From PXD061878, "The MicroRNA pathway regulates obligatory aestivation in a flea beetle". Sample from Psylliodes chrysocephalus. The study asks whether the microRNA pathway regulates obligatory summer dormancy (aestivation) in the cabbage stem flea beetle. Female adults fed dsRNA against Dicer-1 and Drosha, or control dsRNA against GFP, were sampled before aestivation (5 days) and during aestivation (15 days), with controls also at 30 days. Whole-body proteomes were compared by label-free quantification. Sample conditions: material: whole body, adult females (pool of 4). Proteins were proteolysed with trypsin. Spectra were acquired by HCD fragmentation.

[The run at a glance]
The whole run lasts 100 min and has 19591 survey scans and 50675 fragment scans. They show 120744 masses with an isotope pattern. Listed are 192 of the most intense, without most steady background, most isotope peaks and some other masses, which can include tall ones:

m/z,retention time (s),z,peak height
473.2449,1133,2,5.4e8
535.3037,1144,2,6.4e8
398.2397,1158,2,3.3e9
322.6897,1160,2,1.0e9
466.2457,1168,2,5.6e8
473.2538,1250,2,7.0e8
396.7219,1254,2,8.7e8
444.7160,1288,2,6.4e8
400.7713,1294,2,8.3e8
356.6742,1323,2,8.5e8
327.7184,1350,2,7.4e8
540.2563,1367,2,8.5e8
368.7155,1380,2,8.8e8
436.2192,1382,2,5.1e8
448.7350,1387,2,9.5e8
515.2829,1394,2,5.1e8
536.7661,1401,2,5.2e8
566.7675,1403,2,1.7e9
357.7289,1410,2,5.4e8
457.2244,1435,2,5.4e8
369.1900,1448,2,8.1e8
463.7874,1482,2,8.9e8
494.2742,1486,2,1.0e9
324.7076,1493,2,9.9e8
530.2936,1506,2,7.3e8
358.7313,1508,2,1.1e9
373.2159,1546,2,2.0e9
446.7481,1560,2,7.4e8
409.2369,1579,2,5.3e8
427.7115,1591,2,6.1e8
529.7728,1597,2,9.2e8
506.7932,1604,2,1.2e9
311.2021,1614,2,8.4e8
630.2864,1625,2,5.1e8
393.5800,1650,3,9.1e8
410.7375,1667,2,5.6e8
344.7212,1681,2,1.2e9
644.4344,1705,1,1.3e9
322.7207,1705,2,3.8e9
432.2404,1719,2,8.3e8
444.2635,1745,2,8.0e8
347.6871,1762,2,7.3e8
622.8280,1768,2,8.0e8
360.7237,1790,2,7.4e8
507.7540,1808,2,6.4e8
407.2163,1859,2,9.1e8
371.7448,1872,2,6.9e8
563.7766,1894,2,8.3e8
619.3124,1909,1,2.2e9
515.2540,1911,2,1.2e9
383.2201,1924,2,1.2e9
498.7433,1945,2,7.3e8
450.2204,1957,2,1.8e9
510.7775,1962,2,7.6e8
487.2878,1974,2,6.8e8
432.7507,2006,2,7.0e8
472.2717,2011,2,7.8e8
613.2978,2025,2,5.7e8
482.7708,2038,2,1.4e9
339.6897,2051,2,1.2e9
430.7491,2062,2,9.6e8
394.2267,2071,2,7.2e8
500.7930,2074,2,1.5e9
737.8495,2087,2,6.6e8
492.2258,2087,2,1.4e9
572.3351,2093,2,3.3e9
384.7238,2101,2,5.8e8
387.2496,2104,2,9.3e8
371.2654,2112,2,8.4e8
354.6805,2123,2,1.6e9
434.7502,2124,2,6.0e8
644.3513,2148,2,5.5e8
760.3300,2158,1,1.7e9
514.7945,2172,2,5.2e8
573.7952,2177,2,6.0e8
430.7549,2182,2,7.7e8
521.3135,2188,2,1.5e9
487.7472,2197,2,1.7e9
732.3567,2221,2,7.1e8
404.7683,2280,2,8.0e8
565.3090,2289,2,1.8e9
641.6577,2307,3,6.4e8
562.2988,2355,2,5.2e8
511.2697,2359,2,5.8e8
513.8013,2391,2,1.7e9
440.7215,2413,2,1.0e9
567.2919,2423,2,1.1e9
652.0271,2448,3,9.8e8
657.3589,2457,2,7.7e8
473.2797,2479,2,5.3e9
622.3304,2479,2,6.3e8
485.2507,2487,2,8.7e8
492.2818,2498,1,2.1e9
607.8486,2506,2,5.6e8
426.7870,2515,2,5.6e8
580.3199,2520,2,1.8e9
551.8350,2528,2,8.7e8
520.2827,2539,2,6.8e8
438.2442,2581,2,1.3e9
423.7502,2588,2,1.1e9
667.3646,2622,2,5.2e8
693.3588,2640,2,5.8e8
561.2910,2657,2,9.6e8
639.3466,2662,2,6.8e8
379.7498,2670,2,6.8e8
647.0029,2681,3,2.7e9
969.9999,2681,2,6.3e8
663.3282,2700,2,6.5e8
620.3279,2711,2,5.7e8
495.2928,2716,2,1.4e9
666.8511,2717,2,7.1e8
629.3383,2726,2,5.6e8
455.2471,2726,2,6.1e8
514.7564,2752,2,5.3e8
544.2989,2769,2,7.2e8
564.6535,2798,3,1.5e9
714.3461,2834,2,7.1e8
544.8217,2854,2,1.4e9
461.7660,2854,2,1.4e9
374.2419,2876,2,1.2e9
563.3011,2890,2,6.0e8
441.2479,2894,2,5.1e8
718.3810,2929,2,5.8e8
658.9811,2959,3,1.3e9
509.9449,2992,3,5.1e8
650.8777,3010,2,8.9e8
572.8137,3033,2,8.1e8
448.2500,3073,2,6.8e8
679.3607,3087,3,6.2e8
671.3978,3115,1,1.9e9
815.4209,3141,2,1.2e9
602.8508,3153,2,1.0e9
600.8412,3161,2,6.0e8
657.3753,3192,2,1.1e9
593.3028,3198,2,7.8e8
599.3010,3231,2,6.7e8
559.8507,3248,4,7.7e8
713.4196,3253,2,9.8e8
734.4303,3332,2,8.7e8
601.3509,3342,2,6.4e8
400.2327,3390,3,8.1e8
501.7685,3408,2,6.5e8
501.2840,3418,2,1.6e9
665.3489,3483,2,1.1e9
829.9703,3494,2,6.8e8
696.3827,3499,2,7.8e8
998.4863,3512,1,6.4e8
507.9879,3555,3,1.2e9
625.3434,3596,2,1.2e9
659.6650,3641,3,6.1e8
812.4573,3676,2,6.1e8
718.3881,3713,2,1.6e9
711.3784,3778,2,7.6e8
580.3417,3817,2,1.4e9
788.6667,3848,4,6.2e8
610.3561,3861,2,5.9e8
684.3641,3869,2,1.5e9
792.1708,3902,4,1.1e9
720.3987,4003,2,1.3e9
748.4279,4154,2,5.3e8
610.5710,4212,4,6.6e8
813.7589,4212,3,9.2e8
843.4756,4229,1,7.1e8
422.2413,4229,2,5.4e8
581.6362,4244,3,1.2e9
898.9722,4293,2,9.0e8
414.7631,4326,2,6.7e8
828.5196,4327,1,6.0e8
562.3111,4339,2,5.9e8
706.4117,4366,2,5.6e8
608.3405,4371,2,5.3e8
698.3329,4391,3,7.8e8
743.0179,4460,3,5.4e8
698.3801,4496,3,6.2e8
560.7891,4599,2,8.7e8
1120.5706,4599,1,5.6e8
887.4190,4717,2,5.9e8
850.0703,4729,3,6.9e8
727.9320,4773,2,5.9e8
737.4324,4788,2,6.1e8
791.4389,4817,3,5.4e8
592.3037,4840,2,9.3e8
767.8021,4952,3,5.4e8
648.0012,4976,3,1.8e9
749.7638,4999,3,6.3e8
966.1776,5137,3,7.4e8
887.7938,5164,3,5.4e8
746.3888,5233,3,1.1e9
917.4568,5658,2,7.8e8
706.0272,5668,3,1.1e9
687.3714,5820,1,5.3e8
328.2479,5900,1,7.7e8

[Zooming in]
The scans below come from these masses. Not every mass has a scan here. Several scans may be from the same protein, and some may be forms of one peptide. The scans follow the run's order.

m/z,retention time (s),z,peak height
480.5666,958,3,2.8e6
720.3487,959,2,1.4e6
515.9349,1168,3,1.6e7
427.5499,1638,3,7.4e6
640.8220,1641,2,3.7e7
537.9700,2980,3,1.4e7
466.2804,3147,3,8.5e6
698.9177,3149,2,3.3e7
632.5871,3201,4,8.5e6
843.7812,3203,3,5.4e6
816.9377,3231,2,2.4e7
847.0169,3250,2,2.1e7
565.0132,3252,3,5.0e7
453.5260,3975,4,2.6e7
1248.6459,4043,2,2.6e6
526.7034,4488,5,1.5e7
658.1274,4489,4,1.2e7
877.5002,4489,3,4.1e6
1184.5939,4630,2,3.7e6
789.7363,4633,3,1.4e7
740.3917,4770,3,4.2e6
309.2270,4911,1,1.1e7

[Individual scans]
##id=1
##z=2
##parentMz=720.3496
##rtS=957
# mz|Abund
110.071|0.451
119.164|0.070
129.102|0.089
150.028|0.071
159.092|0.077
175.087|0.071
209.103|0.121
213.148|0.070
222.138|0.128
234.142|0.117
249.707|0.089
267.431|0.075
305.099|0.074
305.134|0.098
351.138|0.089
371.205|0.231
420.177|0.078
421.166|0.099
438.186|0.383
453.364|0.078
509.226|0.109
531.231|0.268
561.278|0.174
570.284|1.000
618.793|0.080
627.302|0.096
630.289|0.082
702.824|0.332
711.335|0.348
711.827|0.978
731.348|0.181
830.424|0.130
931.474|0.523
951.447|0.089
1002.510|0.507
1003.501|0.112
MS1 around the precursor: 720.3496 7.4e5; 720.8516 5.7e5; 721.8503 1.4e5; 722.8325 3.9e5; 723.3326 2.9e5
Best match: WNHATVTVC[+57.0215]HSK
ID confidence: high, 99%
Runners-up: n/a
Source protein: C-1-tetrahydrofolate synthase, cytoplasmic (PSYICH_LOCUS15104, A0A9P0GLG2)
Fragment ions:
m/z 570.28: y10^2
m/z 711.83: p-NH3^2
m/z 931.47: y8
m/z 1002.51: y9
m/z 110.07: imm(H)
m/z 438.19: b3
m/z 711.34: p-H2O^2
m/z 531.23: y4
m/z 371.21: y3
m/z 731.35: y6
m/z 561.28: y10-H2O^2
m/z 830.42: y7
m/z 209.10: internal HA
m/z 234.14: y2
m/z 509.23: b4
m/z 421.17: b3-NH3
m/z 627.30: y11^2
m/z 129.10: y1-H2O
m/z 618.79: y11-NH3^2
m/z 420.18: b3-H2O
m/z 159.09: imm(W)

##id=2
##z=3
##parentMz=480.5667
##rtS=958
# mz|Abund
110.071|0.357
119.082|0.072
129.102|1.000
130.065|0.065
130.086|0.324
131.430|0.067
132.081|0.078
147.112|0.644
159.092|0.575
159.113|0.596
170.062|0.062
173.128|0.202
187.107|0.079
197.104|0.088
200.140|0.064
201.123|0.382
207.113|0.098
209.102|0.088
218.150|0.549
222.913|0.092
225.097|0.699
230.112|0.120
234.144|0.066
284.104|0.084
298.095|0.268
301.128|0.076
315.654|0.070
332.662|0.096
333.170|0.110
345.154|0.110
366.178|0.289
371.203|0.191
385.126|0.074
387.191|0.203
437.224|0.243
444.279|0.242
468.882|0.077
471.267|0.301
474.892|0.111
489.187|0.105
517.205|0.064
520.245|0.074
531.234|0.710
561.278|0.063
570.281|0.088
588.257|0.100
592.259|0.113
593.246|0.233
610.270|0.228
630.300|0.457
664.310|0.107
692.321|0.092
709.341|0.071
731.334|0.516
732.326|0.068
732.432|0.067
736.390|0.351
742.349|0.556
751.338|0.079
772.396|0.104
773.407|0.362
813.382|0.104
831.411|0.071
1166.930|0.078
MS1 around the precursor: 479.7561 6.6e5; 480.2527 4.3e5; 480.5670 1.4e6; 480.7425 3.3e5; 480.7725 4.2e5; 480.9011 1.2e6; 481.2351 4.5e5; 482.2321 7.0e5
The same neutral mass as scan 1, in a different charge state and at about the same time. The peaks in common include scan 1's y2, y3, y4 and y10^2.
Best match: WNHATVTVC[+57.0215]HSK
ID confidence: high, 99%
Runners-up: n/a
Source protein: C-1-tetrahydrofolate synthase, cytoplasmic (PSYICH_LOCUS15104, A0A9P0GLG2)
Fragment ions:
m/z 129.10: y1-H2O
m/z 531.23: y4
m/z 147.11: y1
m/z 159.09: imm(W)
m/z 630.30: y5
m/z 110.07: imm(H)
m/z 130.09: y1-NH3
m/z 366.18: y6^2
m/z 593.25: b5-NH3
m/z 610.27: b5
m/z 371.20: y3
m/z 592.26: b5-H2O
m/z 474.89: p-NH3^3
m/z 813.38: y7-NH3
m/z 692.32: b6-NH3
m/z 570.28: y10^2
m/z 284.10: b2-NH3
m/z 301.13: b2
m/z 385.13: internal C[+57.0215]HS
m/z 709.34: b6
m/z 315.65: y5^2
m/z 234.14: y2
m/z 561.28: y10-H2O^2

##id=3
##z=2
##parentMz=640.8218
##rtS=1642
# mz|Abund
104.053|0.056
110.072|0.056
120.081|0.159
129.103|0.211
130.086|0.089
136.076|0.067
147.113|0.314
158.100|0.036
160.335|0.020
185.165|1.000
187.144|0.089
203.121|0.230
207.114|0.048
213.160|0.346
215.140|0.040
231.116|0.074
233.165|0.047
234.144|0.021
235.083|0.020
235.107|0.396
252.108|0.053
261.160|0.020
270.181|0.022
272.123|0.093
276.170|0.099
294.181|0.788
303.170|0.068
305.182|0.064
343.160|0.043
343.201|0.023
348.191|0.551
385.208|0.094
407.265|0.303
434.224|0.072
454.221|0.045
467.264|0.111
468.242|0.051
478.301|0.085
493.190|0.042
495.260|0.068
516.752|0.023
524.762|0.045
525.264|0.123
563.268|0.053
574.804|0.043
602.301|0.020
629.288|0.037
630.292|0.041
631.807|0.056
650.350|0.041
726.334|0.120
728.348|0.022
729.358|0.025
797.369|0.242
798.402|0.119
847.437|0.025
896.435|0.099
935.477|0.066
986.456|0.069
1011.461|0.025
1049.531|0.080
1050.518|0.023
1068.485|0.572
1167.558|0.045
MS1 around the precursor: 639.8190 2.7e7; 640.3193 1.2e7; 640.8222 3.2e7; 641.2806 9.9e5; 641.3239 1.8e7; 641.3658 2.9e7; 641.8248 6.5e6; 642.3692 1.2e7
Best match: LVGDVAYEEASK
ID confidence: high, 99%
Runners-up: n/a
Source protein: C-1-tetrahydrofolate synthase, cytoplasmic (PSYICH_LOCUS15104, A0A9P0GLG2)
Fragment ions:
m/z 185.17: a2
m/z 1068.49: y10
m/z 235.11: internal AY
m/z 213.16: b2
m/z 147.11: y1
m/z 797.37: y7
m/z 129.10: y1-H2O
m/z 726.33: y6
m/z 896.44: y8
m/z 385.21: b4
m/z 272.12: internal VGD
m/z 130.09: y1-NH3
m/z 434.22: y4
m/z 136.08: imm(Y)
m/z 305.18: y3
m/z 563.27: y5
m/z 207.11: internal AY-CO
m/z 1167.56: y11
m/z 343.16: internal GDVA
m/z 493.19: internal AYEE
m/z 1011.46: y9
m/z 270.18: b3
m/z 234.14: y2

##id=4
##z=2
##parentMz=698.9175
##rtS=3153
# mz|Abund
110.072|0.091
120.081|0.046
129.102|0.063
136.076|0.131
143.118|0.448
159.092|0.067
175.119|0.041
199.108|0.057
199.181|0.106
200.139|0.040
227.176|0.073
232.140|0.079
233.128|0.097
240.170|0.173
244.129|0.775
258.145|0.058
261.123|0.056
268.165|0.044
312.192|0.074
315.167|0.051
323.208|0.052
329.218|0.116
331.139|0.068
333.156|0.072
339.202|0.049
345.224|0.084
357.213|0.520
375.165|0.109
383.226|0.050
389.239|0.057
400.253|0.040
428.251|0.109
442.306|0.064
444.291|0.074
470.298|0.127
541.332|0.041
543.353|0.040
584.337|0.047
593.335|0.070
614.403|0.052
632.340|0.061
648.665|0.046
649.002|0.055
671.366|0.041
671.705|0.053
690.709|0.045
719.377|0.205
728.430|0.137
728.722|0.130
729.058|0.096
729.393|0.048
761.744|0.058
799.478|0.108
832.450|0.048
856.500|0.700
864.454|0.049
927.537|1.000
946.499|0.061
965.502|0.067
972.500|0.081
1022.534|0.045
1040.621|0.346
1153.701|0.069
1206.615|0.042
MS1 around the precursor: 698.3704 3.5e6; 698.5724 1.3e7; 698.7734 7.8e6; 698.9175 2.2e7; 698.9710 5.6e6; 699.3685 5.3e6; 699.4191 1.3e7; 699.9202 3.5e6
Best match: SGVLIAGANAVVLGR
ID confidence: high, 99%
Runners-up: n/a
Source protein: C-1-tetrahydrofolate synthase, cytoplasmic (PSYICH_LOCUS15104, A0A9P0GLG2)
Fragment ions:
m/z 927.54: y10
m/z 244.13: b3
m/z 856.50: y9
m/z 357.21: b4
m/z 1040.62: y11
m/z 470.30: b5
m/z 329.22: a4
m/z 799.48: y8
m/z 199.18: internal LI-CO
m/z 345.22: y3
m/z 232.14: y2
m/z 444.29: y4
m/z 227.18: internal LI
m/z 1153.70: y12
m/z 614.40: y6
m/z 339.20: b4-H2O
m/z 541.33: b6
m/z 175.12: y1

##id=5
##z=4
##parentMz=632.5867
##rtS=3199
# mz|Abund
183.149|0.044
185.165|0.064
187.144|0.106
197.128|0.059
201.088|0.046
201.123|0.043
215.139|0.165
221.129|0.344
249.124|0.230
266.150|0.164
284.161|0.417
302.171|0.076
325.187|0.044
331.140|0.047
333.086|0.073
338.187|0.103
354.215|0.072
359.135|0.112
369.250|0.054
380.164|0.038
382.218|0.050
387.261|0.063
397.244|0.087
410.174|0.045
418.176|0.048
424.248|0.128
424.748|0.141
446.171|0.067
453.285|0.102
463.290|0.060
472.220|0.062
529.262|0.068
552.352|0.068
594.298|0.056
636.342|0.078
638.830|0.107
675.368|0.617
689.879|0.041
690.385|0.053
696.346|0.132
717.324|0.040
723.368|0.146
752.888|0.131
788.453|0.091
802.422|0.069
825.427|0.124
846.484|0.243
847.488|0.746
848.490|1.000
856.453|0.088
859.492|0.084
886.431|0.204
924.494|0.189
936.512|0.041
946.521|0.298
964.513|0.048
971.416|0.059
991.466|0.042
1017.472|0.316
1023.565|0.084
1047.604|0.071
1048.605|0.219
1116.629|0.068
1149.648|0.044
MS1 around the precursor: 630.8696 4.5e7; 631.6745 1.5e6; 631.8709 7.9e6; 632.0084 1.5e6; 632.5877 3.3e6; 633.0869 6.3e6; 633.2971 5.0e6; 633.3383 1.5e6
Best match: GDWIKPGAVVIDC[+57.0215]GISAIPDSTKK
ID confidence: high, 99%
Runners-up: n/a
Source protein: C-1-tetrahydrofolate synthase, cytoplasmic (PSYICH_LOCUS15104, A0A9P0GLG2)
Fragment ions:
m/z 675.37: y6
m/z 946.52: y9
m/z 924.49: b9
m/z 696.35: y13^2
m/z 752.89: y14^2
m/z 825.43: b8
m/z 359.14: b3
m/z 638.83: y12^2
m/z 338.19: y6^2
m/z 788.45: y7
m/z 859.49: y8
m/z 1023.57: b10
m/z 333.09: internal DC[+57.0215]G
m/z 354.22: internal KPGA
m/z 802.42: y15^2
m/z 529.26: internal PDSTK
m/z 1116.63: y11
m/z 446.17: internal IDC[+57.0215]G
m/z 472.22: b4
m/z 463.29: y4
m/z 964.51: y19^2
m/z 418.18: internal C[+57.0215]GIS
m/z 331.14: a3
m/z 325.19: internal PGAV

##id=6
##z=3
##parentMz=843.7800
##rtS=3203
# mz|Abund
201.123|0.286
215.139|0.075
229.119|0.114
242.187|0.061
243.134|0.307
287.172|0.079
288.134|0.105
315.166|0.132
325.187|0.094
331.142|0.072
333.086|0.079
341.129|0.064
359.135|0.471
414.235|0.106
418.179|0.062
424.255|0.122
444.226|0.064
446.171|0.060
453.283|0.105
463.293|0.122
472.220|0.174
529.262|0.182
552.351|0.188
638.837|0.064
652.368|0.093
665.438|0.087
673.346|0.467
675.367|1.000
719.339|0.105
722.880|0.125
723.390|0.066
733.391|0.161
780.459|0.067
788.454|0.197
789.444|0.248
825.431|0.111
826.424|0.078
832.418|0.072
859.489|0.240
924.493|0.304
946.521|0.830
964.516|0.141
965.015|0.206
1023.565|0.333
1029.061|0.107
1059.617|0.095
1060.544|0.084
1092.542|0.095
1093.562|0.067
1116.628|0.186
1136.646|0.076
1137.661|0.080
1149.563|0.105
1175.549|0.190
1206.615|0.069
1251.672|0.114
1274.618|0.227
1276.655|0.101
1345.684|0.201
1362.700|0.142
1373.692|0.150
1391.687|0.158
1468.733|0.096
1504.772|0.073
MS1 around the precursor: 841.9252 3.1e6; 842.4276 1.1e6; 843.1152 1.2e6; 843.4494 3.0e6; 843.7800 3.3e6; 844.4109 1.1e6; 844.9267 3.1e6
Best match: GDWIKPGAVVIDC[+57.0215]GISAIPDSTKK isolated at M+2
ID confidence: high, 99%
Runners-up: n/a
Source protein: C-1-tetrahydrofolate synthase, cytoplasmic (PSYICH_LOCUS15104, A0A9P0GLG2)
Fragment ions:
m/z 675.37: y6
m/z 946.52: y9
m/z 359.14: b3
m/z 1023.57: b10
m/z 924.49: b9
m/z 201.12: internal IS
m/z 859.49: y8
m/z 965.02: y19^2 isotope
m/z 788.45: y7
m/z 1116.63: y11
m/z 529.26: internal PDSTK
m/z 472.22: b4
m/z 1391.69: y13
m/z 1373.69: y13-H2O
m/z 964.52: y19^2
m/z 463.29: y4
m/z 424.26: internal PGAVV
m/z 1251.67: b12
m/z 229.12: internal ID
m/z 825.43: b8
m/z 1276.66: y12
m/z 1468.73: b14
m/z 1059.62: y10
m/z 325.19: internal PGAV
m/z 333.09: internal DC[+57.0215]G
m/z 826.42: b16-NH3^2
m/z 1136.65: b11
m/z 1504.77: y14
m/z 331.14: a3
m/z 444.23: a4
m/z 341.13: b3-H2O
m/z 638.84: y12^2
m/z 418.18: internal C[+57.0215]GIS
m/z 242.19: internal IK
m/z 446.17: internal IDC[+57.0215]G

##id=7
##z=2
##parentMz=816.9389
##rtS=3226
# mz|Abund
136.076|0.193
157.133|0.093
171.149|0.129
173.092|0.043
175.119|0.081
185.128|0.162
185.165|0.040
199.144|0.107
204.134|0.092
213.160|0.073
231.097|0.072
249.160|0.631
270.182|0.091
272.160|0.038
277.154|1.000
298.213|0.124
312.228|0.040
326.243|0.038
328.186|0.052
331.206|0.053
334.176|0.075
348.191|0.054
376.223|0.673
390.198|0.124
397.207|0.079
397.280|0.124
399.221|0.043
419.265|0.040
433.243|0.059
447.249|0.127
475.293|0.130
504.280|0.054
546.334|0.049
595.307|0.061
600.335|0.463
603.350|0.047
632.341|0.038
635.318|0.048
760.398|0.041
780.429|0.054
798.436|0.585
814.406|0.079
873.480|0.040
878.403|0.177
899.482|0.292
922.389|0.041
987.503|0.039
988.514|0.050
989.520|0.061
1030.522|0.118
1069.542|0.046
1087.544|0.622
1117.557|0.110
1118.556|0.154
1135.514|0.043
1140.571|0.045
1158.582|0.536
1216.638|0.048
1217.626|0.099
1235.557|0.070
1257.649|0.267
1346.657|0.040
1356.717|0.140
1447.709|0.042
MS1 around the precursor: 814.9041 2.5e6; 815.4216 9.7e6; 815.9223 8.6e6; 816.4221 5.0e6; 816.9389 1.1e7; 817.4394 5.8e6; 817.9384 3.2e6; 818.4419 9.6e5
Best match: YIVVAGMTPTPLGEGK
ID confidence: high, 99%
Runners-up: n/a
Source protein: C-1-tetrahydrofolate synthase, cytoplasmic (PSYICH_LOCUS15104, A0A9P0GLG2)
Fragment ions:
m/z 277.15: b2
m/z 376.22: b3
m/z 249.16: a2
m/z 1087.54: y11
m/z 798.44: y8
m/z 1158.58: y12
m/z 600.34: y6
m/z 899.48: y9
m/z 1257.65: y13
m/z 136.08: imm(Y)
m/z 1356.72: y14
m/z 475.29: b4
m/z 171.15: internal VV-CO
m/z 390.20: y4
m/z 1030.52: y10
m/z 199.14: internal VV
m/z 204.13: y2
m/z 270.18: internal VVA
m/z 397.21: internal TPTP
m/z 213.16: internal IV
m/z 595.31: internal PTPLGE
m/z 780.43: y8-H2O
m/z 546.33: b5
m/z 603.35: b6
m/z 1069.54: y11-H2O
m/z 1140.57: y12-H2O
m/z 312.23: internal IVV
m/z 185.17: internal IV-CO

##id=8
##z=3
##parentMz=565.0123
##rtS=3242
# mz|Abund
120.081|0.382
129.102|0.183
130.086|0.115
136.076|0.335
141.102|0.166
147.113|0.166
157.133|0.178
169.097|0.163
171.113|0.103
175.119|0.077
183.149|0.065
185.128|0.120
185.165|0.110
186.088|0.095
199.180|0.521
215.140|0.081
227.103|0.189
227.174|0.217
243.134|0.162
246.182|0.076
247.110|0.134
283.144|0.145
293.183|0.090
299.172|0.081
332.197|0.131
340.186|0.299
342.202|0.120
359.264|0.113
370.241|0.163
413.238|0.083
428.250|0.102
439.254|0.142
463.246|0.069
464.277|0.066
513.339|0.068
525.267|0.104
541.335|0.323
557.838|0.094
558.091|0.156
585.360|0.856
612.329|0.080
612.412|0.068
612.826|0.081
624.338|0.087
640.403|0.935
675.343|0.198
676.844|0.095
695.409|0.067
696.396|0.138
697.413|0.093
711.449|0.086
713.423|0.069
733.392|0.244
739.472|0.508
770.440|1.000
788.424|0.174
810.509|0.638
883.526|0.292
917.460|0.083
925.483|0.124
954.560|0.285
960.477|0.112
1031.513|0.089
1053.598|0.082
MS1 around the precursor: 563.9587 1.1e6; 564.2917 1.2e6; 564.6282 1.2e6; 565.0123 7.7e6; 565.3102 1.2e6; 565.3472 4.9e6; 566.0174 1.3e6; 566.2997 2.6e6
Best match: KADILVVAIGQPELVK
ID confidence: high, 99%
Runners-up: n/a
Source protein: C-1-tetrahydrofolate synthase, cytoplasmic (PSYICH_LOCUS15104, A0A9P0GLG2)
Fragment ions:
m/z 770.44: y7
m/z 640.40: b6
m/z 585.36: y5
m/z 810.51: b8
m/z 199.18: internal IL-CO
m/z 739.47: b7
m/z 541.34: b5
m/z 340.19: internal PEL
m/z 883.53: y8
m/z 954.56: y9
m/z 227.17: internal IL
m/z 227.10: internal PE
m/z 129.10: y1-H2O
m/z 157.13: internal AI-CO
m/z 147.11: y1
m/z 370.24: b7^2
m/z 243.13: internal EL
m/z 439.25: internal PELV
m/z 696.40: y6-NH3
m/z 342.20: internal DIL
m/z 185.13: internal AI
m/z 130.09: y1-NH3
m/z 359.26: y3
m/z 171.11: internal VA
m/z 428.25: b4
m/z 186.09: internal GQ
m/z 293.18: y5^2
m/z 413.24: internal ADIL
m/z 299.17: internal IGQ
m/z 215.14: internal EL-CO
m/z 246.18: y2
m/z 713.42: y6
m/z 612.41: a6
m/z 513.34: a5
m/z 695.41: y6-H2O

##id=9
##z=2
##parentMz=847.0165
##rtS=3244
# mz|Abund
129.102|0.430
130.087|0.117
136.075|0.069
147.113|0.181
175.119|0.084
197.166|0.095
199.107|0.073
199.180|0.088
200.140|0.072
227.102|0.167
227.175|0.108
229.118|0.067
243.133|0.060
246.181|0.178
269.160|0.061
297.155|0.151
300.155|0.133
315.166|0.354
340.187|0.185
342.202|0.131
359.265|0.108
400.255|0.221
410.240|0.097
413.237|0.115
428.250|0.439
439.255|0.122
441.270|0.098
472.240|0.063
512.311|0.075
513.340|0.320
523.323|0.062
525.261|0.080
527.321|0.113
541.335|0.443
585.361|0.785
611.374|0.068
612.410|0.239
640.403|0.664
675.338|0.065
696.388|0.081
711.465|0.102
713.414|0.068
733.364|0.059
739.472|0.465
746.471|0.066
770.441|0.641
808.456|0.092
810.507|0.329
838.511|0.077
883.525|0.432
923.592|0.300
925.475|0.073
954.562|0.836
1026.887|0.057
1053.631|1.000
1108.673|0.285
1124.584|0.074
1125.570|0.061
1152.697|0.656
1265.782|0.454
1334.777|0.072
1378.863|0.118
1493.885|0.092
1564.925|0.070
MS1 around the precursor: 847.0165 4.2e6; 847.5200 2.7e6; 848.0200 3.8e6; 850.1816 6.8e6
Same neutral mass as scan 8, in a different charge state and at about the same time. The peaks in common include that scan's y1, y2, y3, y5, y6, y7, y8 and y9.
Best match: KADILVVAIGQPELVK
ID confidence: high, 99%
Runners-up: n/a
Source protein: C-1-tetrahydrofolate synthase, cytoplasmic (PSYICH_LOCUS15104, A0A9P0GLG2)
Fragment ions:
m/z 1053.63: y10
m/z 954.56: y9
m/z 585.36: y5
m/z 640.40: b6
m/z 1152.70: y11
m/z 770.44: y7
m/z 739.47: b7
m/z 1265.78: y12
m/z 541.34: b5
m/z 428.25: b4
m/z 883.53: y8
m/z 129.10: y1-H2O
m/z 315.17: b3
m/z 810.51: b8
m/z 513.34: a5
m/z 923.59: b9
m/z 1108.67: b11
m/z 612.41: a6
m/z 400.26: a4
m/z 340.19: internal PEL
m/z 147.11: y1
m/z 246.18: y2
m/z 227.10: internal PE
m/z 297.16: b3-H2O
m/z 300.16: internal ADI
m/z 342.20: internal DIL
m/z 439.26: internal PELV
m/z 1378.86: y13
m/z 130.09: y1-NH3
m/z 413.24: internal ADIL
m/z 527.32: y10^2
m/z 359.27: y3
m/z 227.18: internal IL
m/z 441.27: internal DILV
m/z 410.24: b4-H2O
m/z 1493.89: y14
m/z 199.18: internal IL-CO
m/z 696.39: y6-NH3
m/z 838.51: p-NH3^2
m/z 199.11: internal PE-CO
m/z 200.14: b2
m/z 1334.78: b13
m/z 1564.93: y15
m/z 713.41: y6
m/z 229.12: internal DI
m/z 523.32: b5-H2O
m/z 243.13: internal EL

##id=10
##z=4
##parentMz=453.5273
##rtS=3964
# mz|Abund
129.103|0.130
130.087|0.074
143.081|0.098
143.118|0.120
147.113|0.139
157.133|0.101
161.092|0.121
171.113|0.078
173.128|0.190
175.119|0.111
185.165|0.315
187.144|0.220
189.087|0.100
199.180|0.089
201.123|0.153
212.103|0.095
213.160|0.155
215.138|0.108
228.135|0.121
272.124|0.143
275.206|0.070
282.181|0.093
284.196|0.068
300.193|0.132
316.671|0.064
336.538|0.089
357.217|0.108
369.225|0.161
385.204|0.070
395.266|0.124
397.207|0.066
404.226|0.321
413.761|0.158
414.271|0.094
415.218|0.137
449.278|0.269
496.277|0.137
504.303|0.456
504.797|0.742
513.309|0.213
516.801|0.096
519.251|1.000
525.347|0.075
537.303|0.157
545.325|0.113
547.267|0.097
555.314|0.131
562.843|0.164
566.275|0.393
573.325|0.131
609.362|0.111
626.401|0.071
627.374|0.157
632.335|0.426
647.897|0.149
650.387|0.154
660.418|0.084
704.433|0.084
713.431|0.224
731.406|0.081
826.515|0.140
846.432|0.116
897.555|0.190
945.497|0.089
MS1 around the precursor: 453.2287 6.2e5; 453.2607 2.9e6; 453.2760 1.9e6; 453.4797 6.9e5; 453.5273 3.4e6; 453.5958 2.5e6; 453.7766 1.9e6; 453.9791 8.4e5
Best match: STTLLGLVQALSTHLKK isolated at M+1
ID confidence: high, 99%
Runners-up: n/a
Source protein: C-1-tetrahydrofolate synthase, cytoplasmic (PSYICH_LOCUS15104, A0A9P0GLG2)
Fragment ions:
m/z 504.80: y9-NH3^2
m/z 504.30: y9-H2O^2
m/z 449.28: y8^2
m/z 713.43: y6
m/z 513.31: y9^2
m/z 897.56: y8
m/z 562.84: y10^2
m/z 413.76: y7^2
m/z 647.90: y12^2
m/z 272.12: b3-H2O
m/z 826.52: y7
m/z 147.11: y1
m/z 555.31: b6-H2O
m/z 573.33: b6
m/z 129.10: y1-H2O
m/z 161.09: a2
m/z 545.33: a6
m/z 357.22: y6^2
m/z 189.09: b2
m/z 704.43: y13^2
m/z 525.35: y4
m/z 130.09: y1-NH3
m/z 626.40: y5
m/z 385.20: b4-H2O
m/z 275.21: y2
m/z 284.20: internal LLG

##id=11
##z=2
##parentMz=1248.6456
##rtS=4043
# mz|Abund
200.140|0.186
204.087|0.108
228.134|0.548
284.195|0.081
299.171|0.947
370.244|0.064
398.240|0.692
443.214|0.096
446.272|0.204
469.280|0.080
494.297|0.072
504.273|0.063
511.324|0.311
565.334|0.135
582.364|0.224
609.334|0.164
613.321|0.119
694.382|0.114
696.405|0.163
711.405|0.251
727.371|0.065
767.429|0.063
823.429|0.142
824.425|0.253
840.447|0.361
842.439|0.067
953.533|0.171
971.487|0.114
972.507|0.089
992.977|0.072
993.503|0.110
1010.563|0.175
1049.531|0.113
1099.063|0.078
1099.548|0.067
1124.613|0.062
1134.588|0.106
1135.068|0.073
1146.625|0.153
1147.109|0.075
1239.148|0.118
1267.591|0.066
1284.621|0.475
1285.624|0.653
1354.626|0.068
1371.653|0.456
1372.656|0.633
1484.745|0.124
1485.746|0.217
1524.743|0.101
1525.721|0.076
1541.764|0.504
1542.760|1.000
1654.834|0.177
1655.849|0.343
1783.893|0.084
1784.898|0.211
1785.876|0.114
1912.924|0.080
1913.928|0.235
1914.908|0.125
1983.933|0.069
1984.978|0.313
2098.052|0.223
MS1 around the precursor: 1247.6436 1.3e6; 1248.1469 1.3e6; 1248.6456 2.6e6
Best match: NIAVLAEEIGLSPSEFSQYGNKK isolated at M+2
ID confidence: high, 98%
Runners-up: n/a
Source protein: C-1-tetrahydrofolate synthase, cytoplasmic (PSYICH_LOCUS15104, A0A9P0GLG2)
Fragment ions:
m/z 1542.76: y14 isotope
m/z 299.17: b3
m/z 398.24: b4
m/z 1285.62: y11 isotope
m/z 1372.66: y12 isotope
m/z 228.13: b2
m/z 1541.76: y14
m/z 1284.62: y11
m/z 1371.65: y12
m/z 840.45: b8
m/z 1655.85: y15 isotope
m/z 511.32: b5
m/z 824.43: y7
m/z 711.41: b7
m/z 1913.93: y17 isotope
m/z 582.36: b6
m/z 1485.75: y13 isotope
m/z 1784.90: y16 isotope
m/z 446.27: y4
m/z 200.14: a2
m/z 1654.83: y15
m/z 1010.56: b10
m/z 953.53: b9
m/z 609.33: y5
m/z 823.43: b8-NH3
m/z 565.33: b6-NH3
m/z 1484.75: y13
m/z 1239.15: p-NH3^2
m/z 971.49: y8
m/z 694.38: b7-NH3
m/z 1524.74: y14-NH3
m/z 443.21: internal LAEE
m/z 1783.89: y16
m/z 284.20: internal IAV
m/z 1912.92: y17
m/z 494.30: b5-NH3
m/z 1354.63: y12-NH3
m/z 1267.59: y11-NH3
m/z 370.24: a4

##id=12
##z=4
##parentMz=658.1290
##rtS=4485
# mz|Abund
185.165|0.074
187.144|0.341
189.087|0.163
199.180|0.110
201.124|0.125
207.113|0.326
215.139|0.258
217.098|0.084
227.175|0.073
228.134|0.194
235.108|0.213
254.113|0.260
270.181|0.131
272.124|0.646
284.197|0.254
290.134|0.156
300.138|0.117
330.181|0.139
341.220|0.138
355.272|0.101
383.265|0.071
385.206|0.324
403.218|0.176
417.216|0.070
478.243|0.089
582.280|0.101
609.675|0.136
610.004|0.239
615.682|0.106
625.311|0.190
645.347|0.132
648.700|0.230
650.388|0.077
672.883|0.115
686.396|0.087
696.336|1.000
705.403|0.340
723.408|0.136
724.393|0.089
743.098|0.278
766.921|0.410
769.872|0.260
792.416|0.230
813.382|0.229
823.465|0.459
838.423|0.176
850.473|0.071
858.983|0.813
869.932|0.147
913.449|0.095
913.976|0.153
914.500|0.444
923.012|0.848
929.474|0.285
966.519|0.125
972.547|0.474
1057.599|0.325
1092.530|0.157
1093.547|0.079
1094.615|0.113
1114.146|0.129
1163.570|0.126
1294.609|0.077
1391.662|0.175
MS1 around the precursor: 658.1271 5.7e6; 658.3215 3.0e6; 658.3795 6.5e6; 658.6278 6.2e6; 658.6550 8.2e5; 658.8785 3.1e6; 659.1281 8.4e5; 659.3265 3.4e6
Best match: STTLLGLVQALSTHLKKNVFATMR
ID confidence: high, 99%
Runners-up: n/a
Source protein: C-1-tetrahydrofolate synthase, cytoplasmic (PSYICH_LOCUS15104, A0A9P0GLG2)
Fragment ions:
m/z 923.01: y16^2
m/z 858.98: y15^2
m/z 272.12: b3-H2O
m/z 972.55: y17^2
m/z 823.47: y14^2
m/z 914.50: y16-NH3^2
m/z 766.92: y13^2
m/z 187.14: internal TL-CO
m/z 705.40: y19^3
m/z 1057.60: y19^2
m/z 385.21: b4-H2O
m/z 743.10: y20^3
m/z 215.14: internal TL
m/z 284.20: internal LLG
m/z 648.70: y17^3
m/z 228.13: internal VQ
m/z 625.31: y5
m/z 838.42: y7
m/z 403.22: b4
m/z 189.09: b2
m/z 290.13: b3
m/z 341.22: internal LVQ
m/z 723.41: y12^2
m/z 270.18: internal GLV
m/z 1114.15: y20^2
m/z 966.52: y8
m/z 201.12: internal LS
m/z 672.88: y11^2
m/z 1094.62: y9
m/z 199.18: internal LL-CO
m/z 615.68: y16^3
m/z 478.24: y4
m/z 227.18: internal LL
m/z 850.47: y15-NH3^2
m/z 383.27: internal LGLV

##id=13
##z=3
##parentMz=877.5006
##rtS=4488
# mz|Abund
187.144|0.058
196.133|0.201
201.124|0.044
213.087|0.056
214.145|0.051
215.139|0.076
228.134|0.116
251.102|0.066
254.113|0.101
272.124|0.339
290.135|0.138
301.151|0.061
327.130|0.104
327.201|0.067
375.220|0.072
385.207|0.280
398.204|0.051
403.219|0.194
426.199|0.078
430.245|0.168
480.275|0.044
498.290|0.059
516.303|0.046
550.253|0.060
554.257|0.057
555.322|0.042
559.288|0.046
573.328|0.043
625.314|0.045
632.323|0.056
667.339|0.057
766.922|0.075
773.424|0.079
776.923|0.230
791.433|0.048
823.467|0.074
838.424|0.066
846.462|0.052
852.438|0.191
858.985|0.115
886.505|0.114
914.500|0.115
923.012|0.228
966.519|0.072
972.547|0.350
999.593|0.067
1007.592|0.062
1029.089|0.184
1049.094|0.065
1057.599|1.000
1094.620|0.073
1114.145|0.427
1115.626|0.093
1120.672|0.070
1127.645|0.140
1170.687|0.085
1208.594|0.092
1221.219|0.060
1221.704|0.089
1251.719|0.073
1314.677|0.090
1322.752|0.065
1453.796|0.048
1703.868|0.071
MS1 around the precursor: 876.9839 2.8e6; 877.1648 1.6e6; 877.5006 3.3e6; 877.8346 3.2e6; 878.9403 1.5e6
Best match: STTLLGLVQALSTHLKKNVFATMR isolated at M+1
ID confidence: high, 99%
Runners-up: n/a
Source protein: C-1-tetrahydrofolate synthase, cytoplasmic (PSYICH_LOCUS15104, A0A9P0GLG2)
Fragment ions:
m/z 1057.60: y19^2
m/z 1114.15: y20^2
m/z 972.55: y17^2
m/z 272.12: b3-H2O
m/z 385.21: b4-H2O
m/z 923.01: y16^2
m/z 403.22: b4
m/z 1029.09: y18^2
m/z 290.14: b3
m/z 228.13: internal VQ
m/z 858.99: y15^2
m/z 914.50: y16-NH3^2
m/z 1170.69: y21^2
m/z 215.14: internal TL
m/z 766.92: y13^2
m/z 823.47: y14^2
m/z 1094.62: y9
m/z 966.52: y8
m/z 838.42: y7
m/z 1049.09: y19-NH3^2
m/z 1221.22: y22^2
m/z 498.29: b5-H2O
m/z 187.14: internal TL-CO
m/z 516.30: b5
m/z 625.31: y5
m/z 201.12: internal LS
m/z 573.33: b6

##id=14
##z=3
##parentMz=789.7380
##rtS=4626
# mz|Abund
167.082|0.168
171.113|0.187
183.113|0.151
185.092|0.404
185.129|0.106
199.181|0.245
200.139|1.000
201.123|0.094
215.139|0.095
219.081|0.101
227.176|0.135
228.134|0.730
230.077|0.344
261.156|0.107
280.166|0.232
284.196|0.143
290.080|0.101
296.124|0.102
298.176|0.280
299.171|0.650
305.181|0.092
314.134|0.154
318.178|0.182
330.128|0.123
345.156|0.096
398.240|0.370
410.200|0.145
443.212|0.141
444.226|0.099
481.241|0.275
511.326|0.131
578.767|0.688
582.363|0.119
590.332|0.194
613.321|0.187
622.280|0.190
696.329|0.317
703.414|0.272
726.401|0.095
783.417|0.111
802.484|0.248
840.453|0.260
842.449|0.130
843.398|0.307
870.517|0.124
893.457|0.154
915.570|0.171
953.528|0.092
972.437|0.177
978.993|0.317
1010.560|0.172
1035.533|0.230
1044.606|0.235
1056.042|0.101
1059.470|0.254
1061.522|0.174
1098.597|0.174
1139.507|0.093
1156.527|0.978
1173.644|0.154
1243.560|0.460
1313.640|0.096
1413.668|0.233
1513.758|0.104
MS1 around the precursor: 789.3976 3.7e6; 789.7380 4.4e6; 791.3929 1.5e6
Best match: NIAVLAEEIGLSPSEFSQYGNK isolated at M+1
ID confidence: high, 99%
Runners-up: n/a
Source protein: C-1-tetrahydrofolate synthase, cytoplasmic (PSYICH_LOCUS15104, A0A9P0GLG2)
Fragment ions:
m/z 200.14: a2
m/z 1156.53: y10
m/z 228.13: b2
m/z 578.77: y10^2
m/z 299.17: b3
m/z 1243.56: y11
m/z 185.09: internal SP
m/z 398.24: b4
m/z 696.33: y6
m/z 843.40: y7
m/z 298.18: internal LSP
m/z 481.24: y4
m/z 840.45: b8
m/z 1059.47: y9
m/z 1413.67: y13
m/z 280.17: internal LSP-H2O
m/z 622.28: y11^2
m/z 171.11: internal AV
m/z 318.18: y3
m/z 972.44: y8
m/z 1061.52: y20-NH3^2
m/z 1010.56: b10
m/z 167.08: internal SP-H2O
m/z 314.13: internal PSE
m/z 183.11: internal LS-H2O
m/z 284.20: internal IAV
m/z 443.21: internal LAEE
m/z 511.33: b5
m/z 330.13: internal AEE
m/z 582.36: b6
m/z 261.16: y2
m/z 185.13: internal IA
m/z 296.12: internal PSE-H2O
m/z 201.12: internal LS
m/z 1139.51: y10-NH3
m/z 953.53: b9

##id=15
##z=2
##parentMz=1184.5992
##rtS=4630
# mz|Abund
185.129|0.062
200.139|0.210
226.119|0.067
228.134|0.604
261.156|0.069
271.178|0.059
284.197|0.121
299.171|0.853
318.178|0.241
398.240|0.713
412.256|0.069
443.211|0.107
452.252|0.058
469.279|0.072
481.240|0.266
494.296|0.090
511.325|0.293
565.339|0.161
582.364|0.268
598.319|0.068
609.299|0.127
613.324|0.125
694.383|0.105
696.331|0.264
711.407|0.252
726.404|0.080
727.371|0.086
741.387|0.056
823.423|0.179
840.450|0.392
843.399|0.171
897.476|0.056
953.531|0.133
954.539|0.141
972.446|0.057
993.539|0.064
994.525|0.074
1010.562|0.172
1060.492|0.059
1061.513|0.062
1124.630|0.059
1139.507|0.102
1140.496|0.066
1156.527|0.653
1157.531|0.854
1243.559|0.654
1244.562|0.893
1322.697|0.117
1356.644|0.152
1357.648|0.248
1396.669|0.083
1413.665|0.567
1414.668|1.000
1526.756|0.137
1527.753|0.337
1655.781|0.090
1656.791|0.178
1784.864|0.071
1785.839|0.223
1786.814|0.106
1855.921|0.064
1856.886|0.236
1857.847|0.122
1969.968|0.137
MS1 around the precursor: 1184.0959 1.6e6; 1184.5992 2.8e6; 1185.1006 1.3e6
Best match: NIAVLAEEIGLSPSEFSQYGNK isolated at M+2
ID confidence: high, 99%
Runners-up: n/a
Source protein: C-1-tetrahydrofolate synthase, cytoplasmic (PSYICH_LOCUS15104, A0A9P0GLG2)
Fragment ions:
m/z 1414.67: y13 isotope
m/z 1244.56: y11 isotope
m/z 1157.53: y10 isotope
m/z 299.17: b3
m/z 398.24: b4
m/z 1243.56: y11
m/z 1156.53: y10
m/z 228.13: b2
m/z 1413.67: y13
m/z 840.45: b8
m/z 1527.75: y14 isotope
m/z 511.33: b5
m/z 582.36: b6
m/z 481.24: y4
m/z 696.33: y6
m/z 711.41: b7
m/z 1357.65: y12 isotope
m/z 318.18: y3
m/z 200.14: a2
m/z 823.42: b8-NH3
m/z 1656.79: y15 isotope
m/z 1010.56: b10
m/z 843.40: y7
m/z 565.34: b6-NH3
m/z 1356.64: y12
m/z 954.54: b9 isotope
m/z 1526.76: y14
m/z 953.53: b9
m/z 609.30: y5
m/z 284.20: internal IAV
m/z 443.21: internal LAEE
m/z 694.38: b7-NH3
m/z 1139.51: y10-NH3
m/z 1655.78: y15
m/z 494.30: b5-NH3
m/z 261.16: y2
m/z 185.13: internal IA
m/z 1061.51: y20-NH3^2
m/z 271.18: a3
m/z 972.45: y8

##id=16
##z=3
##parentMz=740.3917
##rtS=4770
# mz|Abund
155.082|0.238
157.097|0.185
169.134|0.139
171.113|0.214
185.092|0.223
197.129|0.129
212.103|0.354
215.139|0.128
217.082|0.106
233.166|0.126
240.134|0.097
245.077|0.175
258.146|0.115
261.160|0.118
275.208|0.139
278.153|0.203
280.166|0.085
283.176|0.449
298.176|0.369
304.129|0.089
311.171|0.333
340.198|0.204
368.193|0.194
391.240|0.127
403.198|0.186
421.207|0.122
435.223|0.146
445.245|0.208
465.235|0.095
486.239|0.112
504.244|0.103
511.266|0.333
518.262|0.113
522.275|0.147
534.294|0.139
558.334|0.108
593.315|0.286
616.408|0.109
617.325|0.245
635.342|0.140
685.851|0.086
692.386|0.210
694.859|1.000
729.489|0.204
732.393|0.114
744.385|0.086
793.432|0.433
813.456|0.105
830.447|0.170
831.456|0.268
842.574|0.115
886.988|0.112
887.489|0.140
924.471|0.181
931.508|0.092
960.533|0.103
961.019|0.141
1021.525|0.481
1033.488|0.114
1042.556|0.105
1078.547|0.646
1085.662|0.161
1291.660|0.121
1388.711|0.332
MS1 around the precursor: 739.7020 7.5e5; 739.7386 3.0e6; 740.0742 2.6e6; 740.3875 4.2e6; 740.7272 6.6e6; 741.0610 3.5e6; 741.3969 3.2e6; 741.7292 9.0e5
Best match: VASYITPVPGGVGPMTVAMLMK
ID confidence: high, 99%
Runners-up: n/a
Source protein: C-1-tetrahydrofolate synthase, cytoplasmic (PSYICH_LOCUS15104, A0A9P0GLG2)
Fragment ions:
m/z 694.86: y14^2
m/z 1078.55: y10
m/z 1021.53: y9
m/z 793.43: y7
m/z 212.10: internal PGG
m/z 311.17: internal VPGG
m/z 511.27: y9^2
m/z 1388.71: y14
m/z 593.32: y5
m/z 831.46: b8
m/z 617.33: b6-H2O
m/z 155.08: internal PG
m/z 171.11: b2
m/z 692.39: y6
m/z 278.15: y2
m/z 368.19: internal PGGVG
m/z 403.20: b4-H2O
m/z 157.10: internal GV
m/z 924.47: y8
m/z 522.28: y4
m/z 435.22: internal ASYI
m/z 635.34: b6
m/z 169.13: internal PV-CO
m/z 534.29: b5
m/z 197.13: internal PV
m/z 215.14: internal IT
m/z 391.24: y3
m/z 421.21: b4
m/z 1291.66: y13
m/z 258.15: b3
m/z 732.39: b7
m/z 813.46: b8-H2O
m/z 1042.56: b11
m/z 240.13: b3-H2O
m/z 465.24: internal SYIT
m/z 685.85: y14-H2O^2
Probably mixed in: SPIFLGSTDDVNEILDIIKK, 3+, precursor 739.74. Ions: b2 185.09, y2 275.21, b3 298.18, b4 445.25, y6 729.49, y7 842.57, b10 1033.49, y9 1085.66

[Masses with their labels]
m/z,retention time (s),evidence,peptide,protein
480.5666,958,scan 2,WNHATVTVC[+57.0215]HSK,"C-1-tetrahydrofolate synthase, cytoplasmic (A0A9P0GLG2)"
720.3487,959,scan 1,WNHATVTVC[+57.0215]HSK,"C-1-tetrahydrofolate synthase, cytoplasmic (A0A9P0GLG2)"
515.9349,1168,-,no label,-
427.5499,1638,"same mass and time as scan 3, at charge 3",LVGDVAYEEASK,"C-1-tetrahydrofolate synthase, cytoplasmic (A0A9P0GLG2)"
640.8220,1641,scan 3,LVGDVAYEEASK,"C-1-tetrahydrofolate synthase, cytoplasmic (A0A9P0GLG2)"
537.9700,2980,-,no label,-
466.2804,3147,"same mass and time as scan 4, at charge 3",SGVLIAGANAVVLGR,"C-1-tetrahydrofolate synthase, cytoplasmic (A0A9P0GLG2)"
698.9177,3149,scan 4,SGVLIAGANAVVLGR,"C-1-tetrahydrofolate synthase, cytoplasmic (A0A9P0GLG2)"
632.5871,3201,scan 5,GDWIKPGAVVIDC[+57.0215]GISAIPDSTKK,"C-1-tetrahydrofolate synthase, cytoplasmic (A0A9P0GLG2)"
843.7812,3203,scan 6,GDWIKPGAVVIDC[+57.0215]GISAIPDSTKK isolated at M+2,"C-1-tetrahydrofolate synthase, cytoplasmic (A0A9P0GLG2)"
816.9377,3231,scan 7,YIVVAGMTPTPLGEGK,"C-1-tetrahydrofolate synthase, cytoplasmic (A0A9P0GLG2)"
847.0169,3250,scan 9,KADILVVAIGQPELVK,"C-1-tetrahydrofolate synthase, cytoplasmic (A0A9P0GLG2)"
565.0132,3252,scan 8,KADILVVAIGQPELVK,"C-1-tetrahydrofolate synthase, cytoplasmic (A0A9P0GLG2)"
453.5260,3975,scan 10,STTLLGLVQALSTHLKK isolated at M+1,"C-1-tetrahydrofolate synthase, cytoplasmic (A0A9P0GLG2)"
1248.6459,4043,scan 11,NIAVLAEEIGLSPSEFSQYGNKK isolated at M+2,"C-1-tetrahydrofolate synthase, cytoplasmic (A0A9P0GLG2)"
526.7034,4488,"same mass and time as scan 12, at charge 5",STTLLGLVQALSTHLKKNVFATMR,"C-1-tetrahydrofolate synthase, cytoplasmic (A0A9P0GLG2)"
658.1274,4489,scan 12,STTLLGLVQALSTHLKKNVFATMR,"C-1-tetrahydrofolate synthase, cytoplasmic (A0A9P0GLG2)"
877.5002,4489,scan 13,STTLLGLVQALSTHLKKNVFATMR isolated at M+1,"C-1-tetrahydrofolate synthase, cytoplasmic (A0A9P0GLG2)"
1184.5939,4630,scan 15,NIAVLAEEIGLSPSEFSQYGNK isolated at M+2,"C-1-tetrahydrofolate synthase, cytoplasmic (A0A9P0GLG2)"
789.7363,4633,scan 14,NIAVLAEEIGLSPSEFSQYGNK isolated at M+1,"C-1-tetrahydrofolate synthase, cytoplasmic (A0A9P0GLG2)"
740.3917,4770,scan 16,VASYITPVPGGVGPMTVAMLMK,"C-1-tetrahydrofolate synthase, cytoplasmic (A0A9P0GLG2)"
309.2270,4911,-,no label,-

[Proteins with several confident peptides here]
- Scans 1, 2, 3, 4, 5, 6, 7, 8, 9, 10, 11, 12, 13, 14, 15 and 16: 11 peptides of C-1-tetrahydrofolate synthase, cytoplasmic (PSYICH_LOCUS15104, A0A9P0GLG2). These scans cover residues 189-203, 217-228, 238-277, 282-315, 360-382 and 401-440 of its 965 residues.